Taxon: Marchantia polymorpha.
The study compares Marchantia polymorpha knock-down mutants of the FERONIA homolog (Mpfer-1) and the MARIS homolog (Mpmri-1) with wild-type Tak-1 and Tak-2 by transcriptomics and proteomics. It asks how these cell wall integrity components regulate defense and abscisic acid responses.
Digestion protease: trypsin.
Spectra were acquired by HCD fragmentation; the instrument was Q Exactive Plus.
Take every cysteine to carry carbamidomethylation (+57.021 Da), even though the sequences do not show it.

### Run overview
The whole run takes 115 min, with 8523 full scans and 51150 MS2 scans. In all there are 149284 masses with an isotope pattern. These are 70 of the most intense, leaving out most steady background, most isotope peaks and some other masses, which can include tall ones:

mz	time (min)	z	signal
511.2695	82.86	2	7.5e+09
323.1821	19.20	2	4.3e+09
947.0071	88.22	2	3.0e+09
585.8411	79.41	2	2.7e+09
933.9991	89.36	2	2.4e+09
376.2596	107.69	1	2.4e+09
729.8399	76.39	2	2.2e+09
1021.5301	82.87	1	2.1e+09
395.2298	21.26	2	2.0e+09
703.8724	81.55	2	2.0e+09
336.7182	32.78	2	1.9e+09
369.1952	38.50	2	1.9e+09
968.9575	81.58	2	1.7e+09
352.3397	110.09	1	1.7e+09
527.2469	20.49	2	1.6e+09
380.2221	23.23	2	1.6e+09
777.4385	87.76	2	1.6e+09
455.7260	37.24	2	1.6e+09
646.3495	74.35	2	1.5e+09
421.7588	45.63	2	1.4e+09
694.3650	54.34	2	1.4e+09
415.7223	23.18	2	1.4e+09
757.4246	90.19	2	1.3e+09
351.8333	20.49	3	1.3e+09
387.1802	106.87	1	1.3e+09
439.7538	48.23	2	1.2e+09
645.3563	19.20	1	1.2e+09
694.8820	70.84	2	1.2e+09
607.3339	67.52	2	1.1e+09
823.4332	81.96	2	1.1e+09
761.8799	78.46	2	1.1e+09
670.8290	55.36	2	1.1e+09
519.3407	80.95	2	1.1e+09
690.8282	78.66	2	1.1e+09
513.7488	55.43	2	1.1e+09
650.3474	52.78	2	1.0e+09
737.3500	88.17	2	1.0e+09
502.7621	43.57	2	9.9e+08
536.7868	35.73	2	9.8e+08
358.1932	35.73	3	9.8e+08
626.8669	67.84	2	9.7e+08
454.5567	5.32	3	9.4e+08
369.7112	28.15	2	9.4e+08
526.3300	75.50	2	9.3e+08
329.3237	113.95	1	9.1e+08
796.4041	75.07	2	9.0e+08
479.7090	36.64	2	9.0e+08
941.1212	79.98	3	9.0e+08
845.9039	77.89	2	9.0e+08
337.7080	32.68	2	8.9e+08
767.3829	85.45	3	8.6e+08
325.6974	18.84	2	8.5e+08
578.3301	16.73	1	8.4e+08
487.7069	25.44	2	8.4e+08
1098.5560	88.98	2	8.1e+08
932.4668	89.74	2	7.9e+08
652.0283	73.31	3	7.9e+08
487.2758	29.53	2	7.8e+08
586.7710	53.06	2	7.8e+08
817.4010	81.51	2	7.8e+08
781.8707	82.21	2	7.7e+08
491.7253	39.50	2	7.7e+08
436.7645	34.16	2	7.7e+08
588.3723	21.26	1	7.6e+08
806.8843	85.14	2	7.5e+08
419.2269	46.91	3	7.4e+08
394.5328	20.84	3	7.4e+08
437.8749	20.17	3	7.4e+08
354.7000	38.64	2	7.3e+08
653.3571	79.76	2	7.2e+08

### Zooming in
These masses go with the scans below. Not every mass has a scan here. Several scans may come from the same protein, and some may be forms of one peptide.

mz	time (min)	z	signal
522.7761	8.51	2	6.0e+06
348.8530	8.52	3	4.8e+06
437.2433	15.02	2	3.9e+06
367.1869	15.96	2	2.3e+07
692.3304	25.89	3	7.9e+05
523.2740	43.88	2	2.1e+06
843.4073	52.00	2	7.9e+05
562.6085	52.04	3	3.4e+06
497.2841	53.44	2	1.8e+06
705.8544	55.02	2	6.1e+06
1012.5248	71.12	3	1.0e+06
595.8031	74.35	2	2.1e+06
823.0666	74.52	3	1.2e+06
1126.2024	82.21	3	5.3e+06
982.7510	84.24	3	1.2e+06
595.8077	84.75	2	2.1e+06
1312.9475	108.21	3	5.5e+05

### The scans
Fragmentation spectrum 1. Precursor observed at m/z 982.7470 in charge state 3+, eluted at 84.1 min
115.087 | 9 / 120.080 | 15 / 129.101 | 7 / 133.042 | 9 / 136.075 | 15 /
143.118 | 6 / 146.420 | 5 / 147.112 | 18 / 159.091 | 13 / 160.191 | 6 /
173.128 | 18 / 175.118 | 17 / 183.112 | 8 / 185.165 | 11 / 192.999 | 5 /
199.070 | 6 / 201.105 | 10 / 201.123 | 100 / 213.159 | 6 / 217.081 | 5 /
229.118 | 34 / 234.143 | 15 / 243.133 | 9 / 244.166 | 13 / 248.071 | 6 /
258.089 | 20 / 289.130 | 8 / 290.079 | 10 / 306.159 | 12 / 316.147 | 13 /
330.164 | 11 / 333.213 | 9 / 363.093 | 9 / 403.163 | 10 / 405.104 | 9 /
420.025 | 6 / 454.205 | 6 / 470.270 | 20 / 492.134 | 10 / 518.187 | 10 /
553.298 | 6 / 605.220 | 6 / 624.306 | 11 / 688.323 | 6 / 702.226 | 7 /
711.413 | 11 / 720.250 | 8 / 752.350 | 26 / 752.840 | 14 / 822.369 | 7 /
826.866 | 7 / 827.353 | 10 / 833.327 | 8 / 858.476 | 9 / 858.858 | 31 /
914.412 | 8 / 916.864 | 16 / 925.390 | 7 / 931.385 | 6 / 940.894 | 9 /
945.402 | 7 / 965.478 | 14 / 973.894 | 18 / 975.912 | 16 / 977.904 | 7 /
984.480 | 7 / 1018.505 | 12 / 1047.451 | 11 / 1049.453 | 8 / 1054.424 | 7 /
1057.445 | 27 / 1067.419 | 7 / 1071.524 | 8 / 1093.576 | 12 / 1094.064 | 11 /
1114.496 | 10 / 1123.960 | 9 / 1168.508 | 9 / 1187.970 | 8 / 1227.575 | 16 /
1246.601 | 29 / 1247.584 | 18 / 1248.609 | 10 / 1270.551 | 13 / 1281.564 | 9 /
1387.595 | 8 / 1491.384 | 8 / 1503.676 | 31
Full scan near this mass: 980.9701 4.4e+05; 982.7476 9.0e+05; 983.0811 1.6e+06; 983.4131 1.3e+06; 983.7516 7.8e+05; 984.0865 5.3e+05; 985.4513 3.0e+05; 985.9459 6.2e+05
Top candidate: DLSDCEIYASCEPCPMCFGAIHVSK (confidence 99%)
From: CMP/dCMP-type deaminase domain-containing protein (MARPO_0083s0045, A0A2R6WJP5)
Annotation:
120.080	F immonium
129.101	y1-18
133.042	C(cam) immonium
136.075	Y immonium
147.112	y1
201.123	a2
229.118	b2
234.143	y2
316.147	b3
333.213	y3
363.093	int(SDC)
403.163	int(CEI)
405.104	int(DCE)
470.270	y4
492.134	int(SDCE)
518.187	int(DCEI)
702.226	b6-18
711.413	y7
720.250	b6
752.350	y13^2
833.327	b7
858.476	y8
931.385	y16-18^2
975.912	y17^2
1018.505	y9
1057.445	y18^2
1067.419	b9
1246.601	y11
1503.676	y13

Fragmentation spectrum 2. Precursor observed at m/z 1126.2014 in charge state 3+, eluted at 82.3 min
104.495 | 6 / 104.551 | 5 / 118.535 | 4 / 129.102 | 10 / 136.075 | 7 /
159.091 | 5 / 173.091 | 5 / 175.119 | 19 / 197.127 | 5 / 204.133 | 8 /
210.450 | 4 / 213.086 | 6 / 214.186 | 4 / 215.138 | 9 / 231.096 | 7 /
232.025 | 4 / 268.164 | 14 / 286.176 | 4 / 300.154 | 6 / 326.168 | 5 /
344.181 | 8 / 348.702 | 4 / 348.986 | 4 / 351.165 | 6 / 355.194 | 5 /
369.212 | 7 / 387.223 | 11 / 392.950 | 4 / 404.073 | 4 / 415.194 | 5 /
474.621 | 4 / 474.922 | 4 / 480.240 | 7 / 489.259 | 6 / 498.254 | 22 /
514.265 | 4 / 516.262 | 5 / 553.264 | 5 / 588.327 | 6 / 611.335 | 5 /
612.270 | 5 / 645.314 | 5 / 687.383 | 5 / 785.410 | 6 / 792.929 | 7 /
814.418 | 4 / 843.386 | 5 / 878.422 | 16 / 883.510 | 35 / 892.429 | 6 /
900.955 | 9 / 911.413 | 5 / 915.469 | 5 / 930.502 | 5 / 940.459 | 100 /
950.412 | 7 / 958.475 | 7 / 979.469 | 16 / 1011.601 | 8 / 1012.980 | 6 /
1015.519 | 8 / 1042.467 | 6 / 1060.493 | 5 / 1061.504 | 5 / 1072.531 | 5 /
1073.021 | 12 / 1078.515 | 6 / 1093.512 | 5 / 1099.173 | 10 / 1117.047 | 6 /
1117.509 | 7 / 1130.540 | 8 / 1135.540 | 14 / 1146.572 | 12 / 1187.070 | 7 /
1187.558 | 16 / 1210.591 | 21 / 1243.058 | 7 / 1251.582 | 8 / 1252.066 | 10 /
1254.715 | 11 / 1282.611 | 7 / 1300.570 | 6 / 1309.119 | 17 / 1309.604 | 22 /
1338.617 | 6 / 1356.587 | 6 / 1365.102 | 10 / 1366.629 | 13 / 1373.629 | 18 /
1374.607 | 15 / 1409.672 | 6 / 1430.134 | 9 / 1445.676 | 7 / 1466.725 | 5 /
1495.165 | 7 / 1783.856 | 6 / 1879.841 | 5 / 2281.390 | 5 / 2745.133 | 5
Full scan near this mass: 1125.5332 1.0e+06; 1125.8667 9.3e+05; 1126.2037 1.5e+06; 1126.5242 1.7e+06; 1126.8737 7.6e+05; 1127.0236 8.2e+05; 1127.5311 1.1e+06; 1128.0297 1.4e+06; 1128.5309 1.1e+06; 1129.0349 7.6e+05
Top candidate: ATITEIEDENDDLDTDNTDGSVKPVVVQWR at M+2 (confidence 98%)
From: ABC transporter domain-containing protein (Mp_3g18640, A0AAF6B297)
Annotation:
159.091	W immonium
173.091	b2
175.119	y1
268.164	b3-18
286.176	b3
326.168	int(ITE-18)
344.181	int(ITE)
369.212	b4-18
387.223	b4
489.259	y3
498.254	b5-18
516.262	b5
588.327	y4
611.335	b6-18
687.383	y5
792.929	y14^2
883.510	y7
900.955	y16^2
958.475	y17^2
1011.601	y8
1072.531	y19^2
1187.070	y21^2
1243.058	y22-17^2
1251.582	y22^2
1254.715	y11
1300.570	y23-17^2
1309.119	y23^2
1365.102	y24-17^2
1373.629	y24^2

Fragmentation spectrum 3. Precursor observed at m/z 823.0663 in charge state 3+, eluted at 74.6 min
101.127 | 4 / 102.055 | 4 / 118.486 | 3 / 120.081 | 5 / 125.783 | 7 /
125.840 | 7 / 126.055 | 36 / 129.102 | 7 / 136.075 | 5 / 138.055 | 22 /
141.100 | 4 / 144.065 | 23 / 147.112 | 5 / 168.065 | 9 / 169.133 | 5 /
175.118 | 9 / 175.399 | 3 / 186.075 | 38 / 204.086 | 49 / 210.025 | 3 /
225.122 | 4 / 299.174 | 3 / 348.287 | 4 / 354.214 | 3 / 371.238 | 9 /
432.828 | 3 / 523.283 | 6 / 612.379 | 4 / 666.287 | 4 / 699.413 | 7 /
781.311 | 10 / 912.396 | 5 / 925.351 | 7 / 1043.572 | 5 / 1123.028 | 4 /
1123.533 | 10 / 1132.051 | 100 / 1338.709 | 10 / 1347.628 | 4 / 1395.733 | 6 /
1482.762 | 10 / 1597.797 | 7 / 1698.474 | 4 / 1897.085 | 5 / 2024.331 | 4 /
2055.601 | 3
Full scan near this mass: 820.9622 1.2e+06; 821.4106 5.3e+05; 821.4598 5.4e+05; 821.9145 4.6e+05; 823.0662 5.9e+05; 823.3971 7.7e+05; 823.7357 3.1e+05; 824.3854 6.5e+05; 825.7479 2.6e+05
Top candidate: unidentified

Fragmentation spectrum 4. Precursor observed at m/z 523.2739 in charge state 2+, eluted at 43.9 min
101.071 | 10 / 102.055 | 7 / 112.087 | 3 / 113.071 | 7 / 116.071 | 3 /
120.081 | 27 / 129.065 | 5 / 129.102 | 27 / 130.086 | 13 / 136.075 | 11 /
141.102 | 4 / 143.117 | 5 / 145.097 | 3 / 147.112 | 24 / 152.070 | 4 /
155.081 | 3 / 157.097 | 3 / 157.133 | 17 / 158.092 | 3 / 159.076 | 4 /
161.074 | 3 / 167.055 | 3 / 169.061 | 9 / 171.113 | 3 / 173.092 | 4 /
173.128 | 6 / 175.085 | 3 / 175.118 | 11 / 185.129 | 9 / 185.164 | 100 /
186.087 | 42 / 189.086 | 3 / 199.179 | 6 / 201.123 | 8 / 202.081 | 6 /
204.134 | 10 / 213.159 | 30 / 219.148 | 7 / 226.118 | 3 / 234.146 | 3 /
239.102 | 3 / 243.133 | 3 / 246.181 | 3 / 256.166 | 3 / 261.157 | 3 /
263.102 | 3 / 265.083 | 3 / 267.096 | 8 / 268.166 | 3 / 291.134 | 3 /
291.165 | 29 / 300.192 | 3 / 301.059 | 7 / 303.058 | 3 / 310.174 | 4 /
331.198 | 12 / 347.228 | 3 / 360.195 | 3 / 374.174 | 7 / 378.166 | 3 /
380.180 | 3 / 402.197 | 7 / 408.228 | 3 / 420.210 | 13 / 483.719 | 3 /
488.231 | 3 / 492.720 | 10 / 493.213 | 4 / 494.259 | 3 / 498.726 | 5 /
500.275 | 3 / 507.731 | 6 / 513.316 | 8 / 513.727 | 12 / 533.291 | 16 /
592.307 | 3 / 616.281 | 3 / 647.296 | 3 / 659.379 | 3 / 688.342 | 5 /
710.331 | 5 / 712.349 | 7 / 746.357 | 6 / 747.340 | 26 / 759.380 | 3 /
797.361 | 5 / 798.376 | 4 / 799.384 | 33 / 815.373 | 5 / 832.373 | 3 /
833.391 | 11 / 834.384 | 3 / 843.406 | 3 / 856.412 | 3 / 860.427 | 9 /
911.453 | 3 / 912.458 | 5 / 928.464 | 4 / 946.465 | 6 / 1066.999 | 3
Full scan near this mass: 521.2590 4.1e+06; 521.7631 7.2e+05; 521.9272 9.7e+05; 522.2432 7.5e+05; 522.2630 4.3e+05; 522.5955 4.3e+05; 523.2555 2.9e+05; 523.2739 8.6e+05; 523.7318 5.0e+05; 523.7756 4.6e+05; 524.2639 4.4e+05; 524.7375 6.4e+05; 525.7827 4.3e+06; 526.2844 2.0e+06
Top candidate: VIDM[+15.9949]AAAPGGK (confidence 90%)
From: 3'-phosphate/5'-hydroxy nucleic acid ligase (AXG93_93s1330, A0A176WT43)
Annotation:
129.102	y1-18
130.086	y1-17
147.112	y1
185.164	a2
204.134	y2
213.159	b2
226.118	int(APG)
261.157	y3
300.192	a3
310.174	b3-18
500.275	y6
688.342	b7
815.373	y9-18
833.391	y9
928.464	y10-18
946.465	y10

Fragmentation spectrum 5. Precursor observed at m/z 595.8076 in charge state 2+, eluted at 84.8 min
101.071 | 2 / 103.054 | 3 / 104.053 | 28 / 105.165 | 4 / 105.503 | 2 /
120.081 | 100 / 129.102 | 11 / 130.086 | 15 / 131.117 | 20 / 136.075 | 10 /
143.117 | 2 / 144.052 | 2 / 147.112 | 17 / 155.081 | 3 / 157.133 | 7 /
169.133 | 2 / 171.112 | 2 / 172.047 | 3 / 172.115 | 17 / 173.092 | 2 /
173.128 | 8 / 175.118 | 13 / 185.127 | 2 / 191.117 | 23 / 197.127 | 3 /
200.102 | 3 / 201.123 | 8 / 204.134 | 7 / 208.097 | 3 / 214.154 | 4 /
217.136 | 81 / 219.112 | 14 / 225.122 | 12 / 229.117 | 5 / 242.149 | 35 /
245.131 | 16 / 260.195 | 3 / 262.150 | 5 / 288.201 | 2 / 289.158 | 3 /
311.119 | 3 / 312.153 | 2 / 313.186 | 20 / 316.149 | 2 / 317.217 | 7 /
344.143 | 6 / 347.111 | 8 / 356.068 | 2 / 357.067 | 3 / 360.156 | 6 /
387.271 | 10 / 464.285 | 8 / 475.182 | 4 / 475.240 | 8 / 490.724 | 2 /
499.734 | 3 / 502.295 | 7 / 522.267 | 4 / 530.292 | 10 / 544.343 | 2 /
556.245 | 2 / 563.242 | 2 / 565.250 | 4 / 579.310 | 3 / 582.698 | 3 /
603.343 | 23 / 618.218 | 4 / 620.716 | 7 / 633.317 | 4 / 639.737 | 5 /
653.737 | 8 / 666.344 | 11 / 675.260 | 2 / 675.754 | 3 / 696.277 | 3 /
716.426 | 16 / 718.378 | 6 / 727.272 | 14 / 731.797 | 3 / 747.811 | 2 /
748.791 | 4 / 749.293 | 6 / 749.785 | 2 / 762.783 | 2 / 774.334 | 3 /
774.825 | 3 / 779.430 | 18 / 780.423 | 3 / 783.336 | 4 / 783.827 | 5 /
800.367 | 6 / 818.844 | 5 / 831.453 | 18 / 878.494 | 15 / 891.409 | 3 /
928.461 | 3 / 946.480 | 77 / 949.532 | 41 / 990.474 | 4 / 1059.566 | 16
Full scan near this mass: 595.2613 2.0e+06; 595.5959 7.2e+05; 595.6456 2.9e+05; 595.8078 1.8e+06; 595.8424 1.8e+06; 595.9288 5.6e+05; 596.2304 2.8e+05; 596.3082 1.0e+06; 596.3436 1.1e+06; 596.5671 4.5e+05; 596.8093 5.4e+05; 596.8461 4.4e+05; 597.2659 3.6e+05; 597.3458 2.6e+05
Top candidate: MLDDLTDVLR (confidence 99%)
From: Uncharacterized protein (MARPO_0028s0110, A0A2R6X9M6)
Annotation:
104.053	M immonium
175.118	y1
217.136	a2
245.131	b2
288.201	y2
316.149	int(TDV)
344.143	int(LDD)
360.156	b3
387.271	y3
475.182	b4
502.295	y4
603.343	y5
716.426	y6
831.453	y7
928.461	y8-18
946.480	y8
1059.566	y9
Probable second peptide in the scan: LQAVLSDFLGK (2+, m/z 595.84): y1 147.112, y2 204.134, b2 242.149, b3 313.186, y3 317.217, y4 464.285, y5 579.310, y6 666.344, y7 779.430, y8 878.494, y9 949.532

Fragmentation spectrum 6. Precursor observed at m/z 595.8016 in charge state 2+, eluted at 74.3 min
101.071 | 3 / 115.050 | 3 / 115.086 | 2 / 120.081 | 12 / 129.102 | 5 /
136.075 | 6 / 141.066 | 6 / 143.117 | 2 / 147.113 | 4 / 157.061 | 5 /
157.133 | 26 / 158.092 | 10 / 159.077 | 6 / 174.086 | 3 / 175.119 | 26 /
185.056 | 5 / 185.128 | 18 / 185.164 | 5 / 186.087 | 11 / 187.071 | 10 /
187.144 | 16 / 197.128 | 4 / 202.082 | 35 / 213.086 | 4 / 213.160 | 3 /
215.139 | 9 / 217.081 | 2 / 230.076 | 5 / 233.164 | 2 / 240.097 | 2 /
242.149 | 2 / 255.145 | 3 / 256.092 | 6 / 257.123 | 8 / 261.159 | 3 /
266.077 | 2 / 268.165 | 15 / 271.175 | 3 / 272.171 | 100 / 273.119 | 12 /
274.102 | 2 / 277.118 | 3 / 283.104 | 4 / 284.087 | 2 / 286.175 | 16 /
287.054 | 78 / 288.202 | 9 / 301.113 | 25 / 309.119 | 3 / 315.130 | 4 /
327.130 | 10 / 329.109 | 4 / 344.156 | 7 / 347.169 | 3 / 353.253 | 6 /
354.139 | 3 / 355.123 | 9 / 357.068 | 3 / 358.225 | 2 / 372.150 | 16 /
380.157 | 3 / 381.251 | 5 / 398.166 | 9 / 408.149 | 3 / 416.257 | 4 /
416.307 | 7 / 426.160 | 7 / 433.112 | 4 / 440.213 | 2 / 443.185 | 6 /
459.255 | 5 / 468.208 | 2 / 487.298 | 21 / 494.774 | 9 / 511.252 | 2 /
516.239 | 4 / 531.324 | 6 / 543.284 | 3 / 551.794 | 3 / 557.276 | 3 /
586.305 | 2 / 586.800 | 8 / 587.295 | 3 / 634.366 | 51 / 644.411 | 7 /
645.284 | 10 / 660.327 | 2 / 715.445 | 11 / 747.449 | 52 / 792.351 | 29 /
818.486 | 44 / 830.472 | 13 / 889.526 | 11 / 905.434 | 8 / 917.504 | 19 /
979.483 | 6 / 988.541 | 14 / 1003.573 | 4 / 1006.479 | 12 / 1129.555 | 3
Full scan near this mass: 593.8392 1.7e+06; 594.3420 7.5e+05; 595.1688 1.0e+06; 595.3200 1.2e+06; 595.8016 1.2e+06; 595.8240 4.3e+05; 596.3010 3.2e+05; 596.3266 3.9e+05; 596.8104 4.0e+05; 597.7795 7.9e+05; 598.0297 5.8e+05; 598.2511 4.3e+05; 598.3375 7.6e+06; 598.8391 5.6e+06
Top candidate: ALTLFEEDPR (confidence 90%)
From: Uncharacterized protein (MARPO_0028s0110, A0A2R6X9M6)
Annotation:
120.081	F immonium
157.133	a2
158.092	y1-17
175.119	y1
185.128	b2
255.145	y2-17
268.165	b3-18
272.171	y2
286.175	b3
381.251	b4-18
516.239	y4
586.800	prec-18^2
587.295	prec-17^2
645.284	y5
792.351	y6
905.434	y7
1006.479	y8

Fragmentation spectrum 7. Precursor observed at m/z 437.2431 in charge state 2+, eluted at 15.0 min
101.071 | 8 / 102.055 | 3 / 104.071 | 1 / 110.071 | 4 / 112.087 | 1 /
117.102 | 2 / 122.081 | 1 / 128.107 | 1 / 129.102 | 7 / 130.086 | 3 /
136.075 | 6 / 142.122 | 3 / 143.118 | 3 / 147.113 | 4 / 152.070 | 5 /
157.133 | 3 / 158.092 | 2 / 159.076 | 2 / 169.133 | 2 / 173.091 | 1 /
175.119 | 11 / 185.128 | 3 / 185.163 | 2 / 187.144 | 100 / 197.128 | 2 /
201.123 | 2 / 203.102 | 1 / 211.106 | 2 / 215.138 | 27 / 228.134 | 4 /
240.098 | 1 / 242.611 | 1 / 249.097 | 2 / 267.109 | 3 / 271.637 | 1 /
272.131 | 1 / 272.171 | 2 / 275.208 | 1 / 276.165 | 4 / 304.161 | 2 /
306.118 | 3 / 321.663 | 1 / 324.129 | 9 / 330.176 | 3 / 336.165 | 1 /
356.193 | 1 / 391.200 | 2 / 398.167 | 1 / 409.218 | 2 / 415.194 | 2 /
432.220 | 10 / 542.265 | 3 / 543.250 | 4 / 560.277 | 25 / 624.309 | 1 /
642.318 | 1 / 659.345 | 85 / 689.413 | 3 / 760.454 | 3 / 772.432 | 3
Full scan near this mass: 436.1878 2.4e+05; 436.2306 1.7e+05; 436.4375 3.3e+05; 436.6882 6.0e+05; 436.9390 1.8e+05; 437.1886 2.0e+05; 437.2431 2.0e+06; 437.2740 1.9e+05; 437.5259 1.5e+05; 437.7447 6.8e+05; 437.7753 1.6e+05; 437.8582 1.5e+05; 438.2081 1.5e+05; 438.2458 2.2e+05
Top candidate: TIVQQER (confidence 99%)
From: ABC transporter domain-containing protein (Mp_3g18640, A0AAF6B297)
Annotation:
101.071	Q immonium
102.055	E immonium
112.087	R-17 immonium
158.092	y1-17
175.119	y1
187.144	a2
197.128	b2-18
215.138	b2
228.134	int(VQ)
271.637	y4-18^2
272.131	y4-17^2
304.161	y2
321.663	y5-17^2
330.176	y5^2
356.193	int(VQQ)
415.194	y3-17
432.220	y3
542.265	y4-18
543.250	y4-17
560.277	y4
642.318	y5-17
659.345	y5
772.432	y6

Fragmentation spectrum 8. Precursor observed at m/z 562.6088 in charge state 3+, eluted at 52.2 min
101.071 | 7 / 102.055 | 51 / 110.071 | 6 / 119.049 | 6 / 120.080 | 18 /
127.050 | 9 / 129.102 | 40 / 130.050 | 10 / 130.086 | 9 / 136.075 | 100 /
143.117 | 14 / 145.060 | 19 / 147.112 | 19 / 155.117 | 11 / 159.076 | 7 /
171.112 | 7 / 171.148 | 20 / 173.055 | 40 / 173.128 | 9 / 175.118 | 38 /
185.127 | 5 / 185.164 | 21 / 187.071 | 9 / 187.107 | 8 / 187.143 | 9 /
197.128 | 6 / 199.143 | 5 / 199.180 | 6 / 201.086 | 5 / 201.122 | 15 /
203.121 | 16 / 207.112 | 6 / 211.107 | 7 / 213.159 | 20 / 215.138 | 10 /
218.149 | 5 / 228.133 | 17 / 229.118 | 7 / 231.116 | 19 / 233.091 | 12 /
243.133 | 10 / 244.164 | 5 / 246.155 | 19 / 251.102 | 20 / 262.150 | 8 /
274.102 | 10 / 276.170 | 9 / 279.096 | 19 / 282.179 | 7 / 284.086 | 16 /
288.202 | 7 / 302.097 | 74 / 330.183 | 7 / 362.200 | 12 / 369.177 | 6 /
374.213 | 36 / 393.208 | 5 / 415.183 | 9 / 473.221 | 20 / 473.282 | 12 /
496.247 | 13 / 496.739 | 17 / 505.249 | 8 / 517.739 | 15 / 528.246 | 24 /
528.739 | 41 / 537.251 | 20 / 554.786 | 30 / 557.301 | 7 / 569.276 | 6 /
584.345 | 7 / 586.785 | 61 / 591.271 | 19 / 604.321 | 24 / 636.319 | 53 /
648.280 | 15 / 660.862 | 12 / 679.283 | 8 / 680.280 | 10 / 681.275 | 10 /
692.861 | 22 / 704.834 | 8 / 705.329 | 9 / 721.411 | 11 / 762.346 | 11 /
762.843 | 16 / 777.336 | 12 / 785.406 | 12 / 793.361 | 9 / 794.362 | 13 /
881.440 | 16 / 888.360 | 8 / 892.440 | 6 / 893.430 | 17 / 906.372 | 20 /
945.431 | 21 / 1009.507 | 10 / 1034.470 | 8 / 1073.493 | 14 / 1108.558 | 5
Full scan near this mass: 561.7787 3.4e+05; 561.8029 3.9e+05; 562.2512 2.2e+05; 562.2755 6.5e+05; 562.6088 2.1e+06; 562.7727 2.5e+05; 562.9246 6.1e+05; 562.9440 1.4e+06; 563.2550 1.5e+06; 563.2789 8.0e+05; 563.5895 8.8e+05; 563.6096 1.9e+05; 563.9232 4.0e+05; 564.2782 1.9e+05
Top candidate: DGEIVVQCHNM[+15.9949]VLR (confidence 99%)
From: CMP/dCMP-type deaminase domain-containing protein (MARPO_0083s0045, A0A2R6WJP5)
Annotation:
101.071	Q immonium
102.055	E immonium
110.071	H immonium
145.060	a2
173.055	b2
175.118	y1
274.102	a3
284.086	b3-18
288.202	y2
302.097	b3
393.208	y6^2
415.183	b4
473.221	y7^2
505.249	y8-64^2
528.739	y8-17^2
537.251	y8^2
554.786	y9-64^2
584.345	y5-64
586.785	y9^2
604.321	y10-64^2
636.319	y10^2
660.862	y11-64^2
692.861	y11^2
721.411	y6-64
785.406	y6
881.440	y7-64
945.431	y7
1073.493	y8
1108.558	y9-64

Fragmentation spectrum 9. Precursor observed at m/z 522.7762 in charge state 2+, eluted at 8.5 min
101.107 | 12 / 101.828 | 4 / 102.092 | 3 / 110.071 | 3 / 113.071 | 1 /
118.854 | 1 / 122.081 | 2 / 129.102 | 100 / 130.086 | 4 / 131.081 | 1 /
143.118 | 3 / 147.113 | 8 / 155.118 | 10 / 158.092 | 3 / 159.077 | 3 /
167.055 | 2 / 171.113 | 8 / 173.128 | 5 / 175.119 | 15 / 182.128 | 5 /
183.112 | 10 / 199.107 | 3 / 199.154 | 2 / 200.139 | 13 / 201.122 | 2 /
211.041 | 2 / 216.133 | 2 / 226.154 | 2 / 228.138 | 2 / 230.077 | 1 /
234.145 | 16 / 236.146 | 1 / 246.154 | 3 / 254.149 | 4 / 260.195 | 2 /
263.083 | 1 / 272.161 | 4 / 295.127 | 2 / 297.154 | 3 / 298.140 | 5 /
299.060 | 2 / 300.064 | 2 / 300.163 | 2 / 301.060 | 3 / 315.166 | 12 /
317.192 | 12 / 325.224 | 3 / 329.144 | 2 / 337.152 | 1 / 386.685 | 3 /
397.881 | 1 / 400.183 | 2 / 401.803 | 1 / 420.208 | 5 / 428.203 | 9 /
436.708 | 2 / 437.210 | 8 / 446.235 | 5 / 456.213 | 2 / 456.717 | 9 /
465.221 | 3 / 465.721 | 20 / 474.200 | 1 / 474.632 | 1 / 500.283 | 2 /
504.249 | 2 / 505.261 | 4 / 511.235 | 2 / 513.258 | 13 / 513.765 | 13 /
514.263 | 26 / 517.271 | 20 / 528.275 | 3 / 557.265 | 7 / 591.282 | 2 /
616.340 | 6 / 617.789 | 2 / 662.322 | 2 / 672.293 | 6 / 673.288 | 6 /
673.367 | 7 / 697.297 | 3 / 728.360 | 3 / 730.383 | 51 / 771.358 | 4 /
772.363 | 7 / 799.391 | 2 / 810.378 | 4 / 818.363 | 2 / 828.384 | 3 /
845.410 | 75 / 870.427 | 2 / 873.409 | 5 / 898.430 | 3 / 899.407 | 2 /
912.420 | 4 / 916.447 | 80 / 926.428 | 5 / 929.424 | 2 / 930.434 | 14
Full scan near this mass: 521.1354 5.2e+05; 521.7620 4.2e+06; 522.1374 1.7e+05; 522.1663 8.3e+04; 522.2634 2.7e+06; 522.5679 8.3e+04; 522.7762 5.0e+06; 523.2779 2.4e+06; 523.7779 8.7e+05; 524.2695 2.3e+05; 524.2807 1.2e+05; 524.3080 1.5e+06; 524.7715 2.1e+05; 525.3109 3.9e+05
Top candidate: KADGGVAEAAR (confidence 99%)
From: CMP/dCMP-type deaminase domain-containing protein (MARPO_0083s0045, A0A2R6WJP5)
Annotation:
101.107	a1
158.092	y1-17
175.119	y1
182.128	b2-18
183.112	b2-17
200.139	b2
230.077	int(DGG)
246.154	y2
297.154	b3-18
298.140	b3-17
300.163	b7^2
315.166	b3
317.192	y3
329.144	int(DGGV)
446.235	y4
500.283	a6
513.765	prec-18^2
514.263	prec-17^2
517.271	y5
528.275	b6
616.340	y6
673.367	y7
728.360	b8
730.383	y8
799.391	b9
828.384	y9-17
845.410	y9
870.427	b10
898.430	y10-18
916.447	y10
Probable second peptide in the scan: LGTVDHGESK (2+, m/z 521.76): y1 147.113, b2 171.113, y2 234.145, b3 272.161, y4 420.208, y5 557.265, y6 672.293, y7 771.358

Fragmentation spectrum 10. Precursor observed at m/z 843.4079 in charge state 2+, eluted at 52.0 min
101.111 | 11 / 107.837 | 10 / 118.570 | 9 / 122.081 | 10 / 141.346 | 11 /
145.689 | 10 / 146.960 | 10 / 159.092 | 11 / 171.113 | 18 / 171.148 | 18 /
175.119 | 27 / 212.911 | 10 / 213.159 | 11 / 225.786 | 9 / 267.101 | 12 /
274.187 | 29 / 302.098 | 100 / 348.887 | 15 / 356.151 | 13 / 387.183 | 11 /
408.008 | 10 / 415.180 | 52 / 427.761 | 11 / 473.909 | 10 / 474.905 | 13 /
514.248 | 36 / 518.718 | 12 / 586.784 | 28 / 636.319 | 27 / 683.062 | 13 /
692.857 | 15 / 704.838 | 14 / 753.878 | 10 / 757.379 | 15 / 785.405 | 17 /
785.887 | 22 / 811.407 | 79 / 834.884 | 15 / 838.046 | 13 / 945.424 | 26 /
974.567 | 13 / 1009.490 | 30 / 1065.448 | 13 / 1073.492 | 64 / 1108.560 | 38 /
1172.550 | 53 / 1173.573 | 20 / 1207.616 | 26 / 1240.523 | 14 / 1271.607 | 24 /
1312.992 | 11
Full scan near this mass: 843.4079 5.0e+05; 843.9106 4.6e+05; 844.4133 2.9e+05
The same neutral mass as scan 8, at another charge and at about the same time. Shared peaks include scan 8's b4, y1, y6, y7, y8, y9^2, y10^2 and y11^2.
Top candidate: DGEIVVQCHNM[+15.9949]VLR (confidence 99%)
From: CMP/dCMP-type deaminase domain-containing protein (MARPO_0083s0045, A0A2R6WJP5)
Annotation:
175.119	y1
213.159	int(IV)
302.098	b3
387.183	a4
415.180	b4
514.248	b5
586.784	y9^2
636.319	y10^2
692.857	y11^2
757.379	y12^2
785.405	y6
785.887	y13^2
811.407	prec-64^2
834.884	prec-17^2
945.424	y7
1009.490	y8-64
1073.492	y8
1108.560	y9-64
1172.550	y9

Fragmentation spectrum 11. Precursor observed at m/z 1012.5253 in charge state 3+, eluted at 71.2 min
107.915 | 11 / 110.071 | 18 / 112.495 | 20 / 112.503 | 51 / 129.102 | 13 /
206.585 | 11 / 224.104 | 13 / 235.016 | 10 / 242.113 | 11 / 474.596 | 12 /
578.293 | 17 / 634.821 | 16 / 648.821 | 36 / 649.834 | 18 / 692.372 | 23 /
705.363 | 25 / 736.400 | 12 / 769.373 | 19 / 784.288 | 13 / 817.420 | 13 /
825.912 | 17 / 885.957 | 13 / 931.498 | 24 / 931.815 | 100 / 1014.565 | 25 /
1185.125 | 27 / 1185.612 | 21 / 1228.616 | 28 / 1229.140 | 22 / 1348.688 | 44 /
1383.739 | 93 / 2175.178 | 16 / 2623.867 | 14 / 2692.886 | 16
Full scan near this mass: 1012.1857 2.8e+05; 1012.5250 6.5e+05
Top candidate: GPSPPAASPTSGPPQAHIPGNTPPSGPLPPPR at M+2 (confidence 60%); none of these (confidence 40%)
From: Uncharacterized protein (MARPO_0028s0110, A0A2R6X9M6), if the peptide is right
Annotation:
110.071	H immonium
224.104	b3-18
242.113	b3
578.293	b7
692.372	y14^2
769.373	b17^2
825.912	b18^2
1014.565	y10
1185.125	y24^2
1383.739	y14

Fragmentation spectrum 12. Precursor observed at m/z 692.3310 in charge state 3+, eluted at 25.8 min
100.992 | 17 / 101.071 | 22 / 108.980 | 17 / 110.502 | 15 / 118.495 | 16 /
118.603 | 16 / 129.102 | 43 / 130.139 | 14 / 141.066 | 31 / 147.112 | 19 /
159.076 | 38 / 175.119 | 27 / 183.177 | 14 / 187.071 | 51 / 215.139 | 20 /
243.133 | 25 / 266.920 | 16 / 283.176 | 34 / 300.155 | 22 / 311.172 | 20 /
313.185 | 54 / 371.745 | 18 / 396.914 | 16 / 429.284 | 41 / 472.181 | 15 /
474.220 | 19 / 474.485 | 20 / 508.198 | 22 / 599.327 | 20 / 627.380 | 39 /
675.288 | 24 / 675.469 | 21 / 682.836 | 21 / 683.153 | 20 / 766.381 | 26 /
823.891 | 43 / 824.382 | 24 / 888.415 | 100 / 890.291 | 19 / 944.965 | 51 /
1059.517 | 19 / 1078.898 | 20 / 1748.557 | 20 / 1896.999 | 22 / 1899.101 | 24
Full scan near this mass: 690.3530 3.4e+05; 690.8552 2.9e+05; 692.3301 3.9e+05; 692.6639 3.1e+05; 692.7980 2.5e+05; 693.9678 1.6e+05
Top candidate: GEIEDQSEKESDTPTPGKK (confidence 90%)
From: 3'-phosphate/5'-hydroxy nucleic acid ligase (AXG93_93s1330, A0A176WT43)
Annotation:
101.071	Q immonium
129.102	y1-18
147.112	y1
159.076	a2
187.071	b2
283.176	int(PGK)
300.155	b3
429.284	y4
474.220	int(SEKE)
627.380	y6
766.381	y14^2
823.891	y15^2
888.415	y16^2
944.965	y17^2

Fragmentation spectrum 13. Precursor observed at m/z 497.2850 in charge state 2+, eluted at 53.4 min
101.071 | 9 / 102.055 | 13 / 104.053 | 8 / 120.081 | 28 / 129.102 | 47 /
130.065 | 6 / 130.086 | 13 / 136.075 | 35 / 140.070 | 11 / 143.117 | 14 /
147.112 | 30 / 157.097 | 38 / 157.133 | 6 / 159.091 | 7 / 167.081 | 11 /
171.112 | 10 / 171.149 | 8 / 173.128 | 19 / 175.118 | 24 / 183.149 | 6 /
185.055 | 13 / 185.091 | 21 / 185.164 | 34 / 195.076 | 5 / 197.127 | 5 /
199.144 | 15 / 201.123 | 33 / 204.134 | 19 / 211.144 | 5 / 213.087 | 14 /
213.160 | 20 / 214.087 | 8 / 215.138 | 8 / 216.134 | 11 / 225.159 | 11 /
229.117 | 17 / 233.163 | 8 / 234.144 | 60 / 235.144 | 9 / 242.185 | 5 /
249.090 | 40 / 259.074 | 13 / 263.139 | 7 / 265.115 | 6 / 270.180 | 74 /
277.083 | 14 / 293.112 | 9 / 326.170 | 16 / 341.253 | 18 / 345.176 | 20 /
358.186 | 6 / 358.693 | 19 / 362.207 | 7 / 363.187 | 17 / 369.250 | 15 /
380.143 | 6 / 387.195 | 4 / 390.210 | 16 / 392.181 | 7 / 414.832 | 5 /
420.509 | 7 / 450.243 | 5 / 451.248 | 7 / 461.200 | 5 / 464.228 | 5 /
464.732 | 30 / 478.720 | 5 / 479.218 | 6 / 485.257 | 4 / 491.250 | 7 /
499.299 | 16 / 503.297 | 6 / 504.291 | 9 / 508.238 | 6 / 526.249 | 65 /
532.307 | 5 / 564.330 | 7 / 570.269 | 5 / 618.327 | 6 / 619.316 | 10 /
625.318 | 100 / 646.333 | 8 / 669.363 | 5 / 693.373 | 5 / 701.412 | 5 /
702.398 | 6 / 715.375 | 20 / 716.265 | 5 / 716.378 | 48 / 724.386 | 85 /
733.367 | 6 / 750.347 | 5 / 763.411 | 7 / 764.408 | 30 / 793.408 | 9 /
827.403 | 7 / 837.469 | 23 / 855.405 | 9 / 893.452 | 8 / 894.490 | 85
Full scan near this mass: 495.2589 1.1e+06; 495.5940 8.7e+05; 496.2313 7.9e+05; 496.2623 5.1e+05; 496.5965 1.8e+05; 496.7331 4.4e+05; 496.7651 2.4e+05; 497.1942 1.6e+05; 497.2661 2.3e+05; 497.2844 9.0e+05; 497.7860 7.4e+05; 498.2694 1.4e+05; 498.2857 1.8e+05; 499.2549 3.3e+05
Top candidate: VGLVVYESK (confidence 99%)
From: 3'-phosphate/5'-hydroxy nucleic acid ligase (AXG93_93s1330, A0A176WT43)
Annotation:
102.055	E immonium
129.102	a2
130.086	y1-17
136.075	Y immonium
143.117	int(GL-28)
147.112	y1
157.097	b2
171.112	int(GL)
171.149	int(VV-28)
185.164	int(LV-28)
199.144	int(VV)
213.160	int(LV)
216.134	y2-18
234.144	y2
235.144	int(VY-28)
242.185	a3
263.139	int(VY)
270.180	b3
293.112	int(YE)
341.253	a4
345.176	y3-18
362.207	int(VVY)
363.187	y3
369.250	b4
380.143	int(YES)
392.181	int(VYE)
491.250	int(VVYE)
508.238	y4-18
526.249	y4
625.318	y5
724.386	y6
837.469	y7
894.490	y8

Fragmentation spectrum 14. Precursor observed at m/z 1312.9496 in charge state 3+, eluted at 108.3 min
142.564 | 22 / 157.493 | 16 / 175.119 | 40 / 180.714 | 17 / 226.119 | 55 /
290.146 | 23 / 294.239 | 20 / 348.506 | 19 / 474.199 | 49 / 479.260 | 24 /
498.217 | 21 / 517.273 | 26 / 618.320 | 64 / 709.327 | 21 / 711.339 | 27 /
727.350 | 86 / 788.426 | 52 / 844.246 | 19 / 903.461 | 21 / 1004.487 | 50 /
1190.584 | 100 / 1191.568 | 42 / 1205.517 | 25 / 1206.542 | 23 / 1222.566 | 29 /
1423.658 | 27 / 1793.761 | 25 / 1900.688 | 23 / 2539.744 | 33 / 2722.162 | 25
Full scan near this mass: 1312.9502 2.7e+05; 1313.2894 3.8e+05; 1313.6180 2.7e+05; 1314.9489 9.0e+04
Top candidate: none found

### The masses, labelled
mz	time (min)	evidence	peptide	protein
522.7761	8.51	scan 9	KADGGVAEAAR	CMP/dCMP-type deaminase domain-containing protein (A0A2R6WJP5)
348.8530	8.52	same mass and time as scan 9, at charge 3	KADGGVAEAAR	CMP/dCMP-type deaminase domain-containing protein (A0A2R6WJP5)
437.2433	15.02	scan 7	TIVQQER	ABC transporter domain-containing protein (A0AAF6B297)
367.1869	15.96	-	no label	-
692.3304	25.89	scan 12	GEIEDQSEKESDTPTPGKK	3'-phosphate/5'-hydroxy nucleic acid ligase (A0A176WT43)
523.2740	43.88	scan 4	VIDM[+15.9949]AAAPGGK	3'-phosphate/5'-hydroxy nucleic acid ligase (A0A176WT43)
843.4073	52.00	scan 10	DGEIVVQCHNM[+15.9949]VLR	CMP/dCMP-type deaminase domain-containing protein (A0A2R6WJP5)
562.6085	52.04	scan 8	DGEIVVQCHNM[+15.9949]VLR	CMP/dCMP-type deaminase domain-containing protein (A0A2R6WJP5)
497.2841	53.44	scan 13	VGLVVYESK	3'-phosphate/5'-hydroxy nucleic acid ligase (A0A176WT43)
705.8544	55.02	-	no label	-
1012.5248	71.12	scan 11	GPSPPAASPTSGPPQAHIPGNTPPSGPLPPPR at M+2 (uncertain)	Uncharacterized protein (A0A2R6X9M6), if the peptide is right
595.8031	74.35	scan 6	ALTLFEEDPR	Uncharacterized protein (A0A2R6X9M6)
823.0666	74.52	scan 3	no label	-
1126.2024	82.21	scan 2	ATITEIEDENDDLDTDNTDGSVKPVVVQWR at M+2	ABC transporter domain-containing protein (A0AAF6B297)
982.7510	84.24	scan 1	DLSDCEIYASCEPCPMCFGAIHVSK	CMP/dCMP-type deaminase domain-containing protein (A0A2R6WJP5)
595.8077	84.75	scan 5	MLDDLTDVLR	Uncharacterized protein (A0A2R6X9M6)
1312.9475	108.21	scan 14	no label	-

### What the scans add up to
- Scans 1, 8, 9 and 10: 3 peptides of CMP/dCMP-type deaminase domain-containing protein (MARPO_0083s0045, A0A2R6WJP5). These scans cover residues 56-69, 93-117 and 158-168 of its 181 residues.
- Scans 2 and 7: 2 peptides of ABC transporter domain-containing protein (Mp_3g18640, A0AAF6B297). These scans cover residues 41-70 and 465-471 of its 701 residues.
- Scans 4, 12 and 13: 3 peptides of 3'-phosphate/5'-hydroxy nucleic acid ligase (AXG93_93s1330, A0A176WT43). These scans cover residues 410-418, 454-464 and 765-783 of its 1488 residues.
- Scans 5 and 6: 2 peptides of Uncharacterized protein (MARPO_0028s0110, A0A2R6X9M6). These scans cover residues 617-626 and 869-878 of its 1121 residues. Scan 11 may belong here too.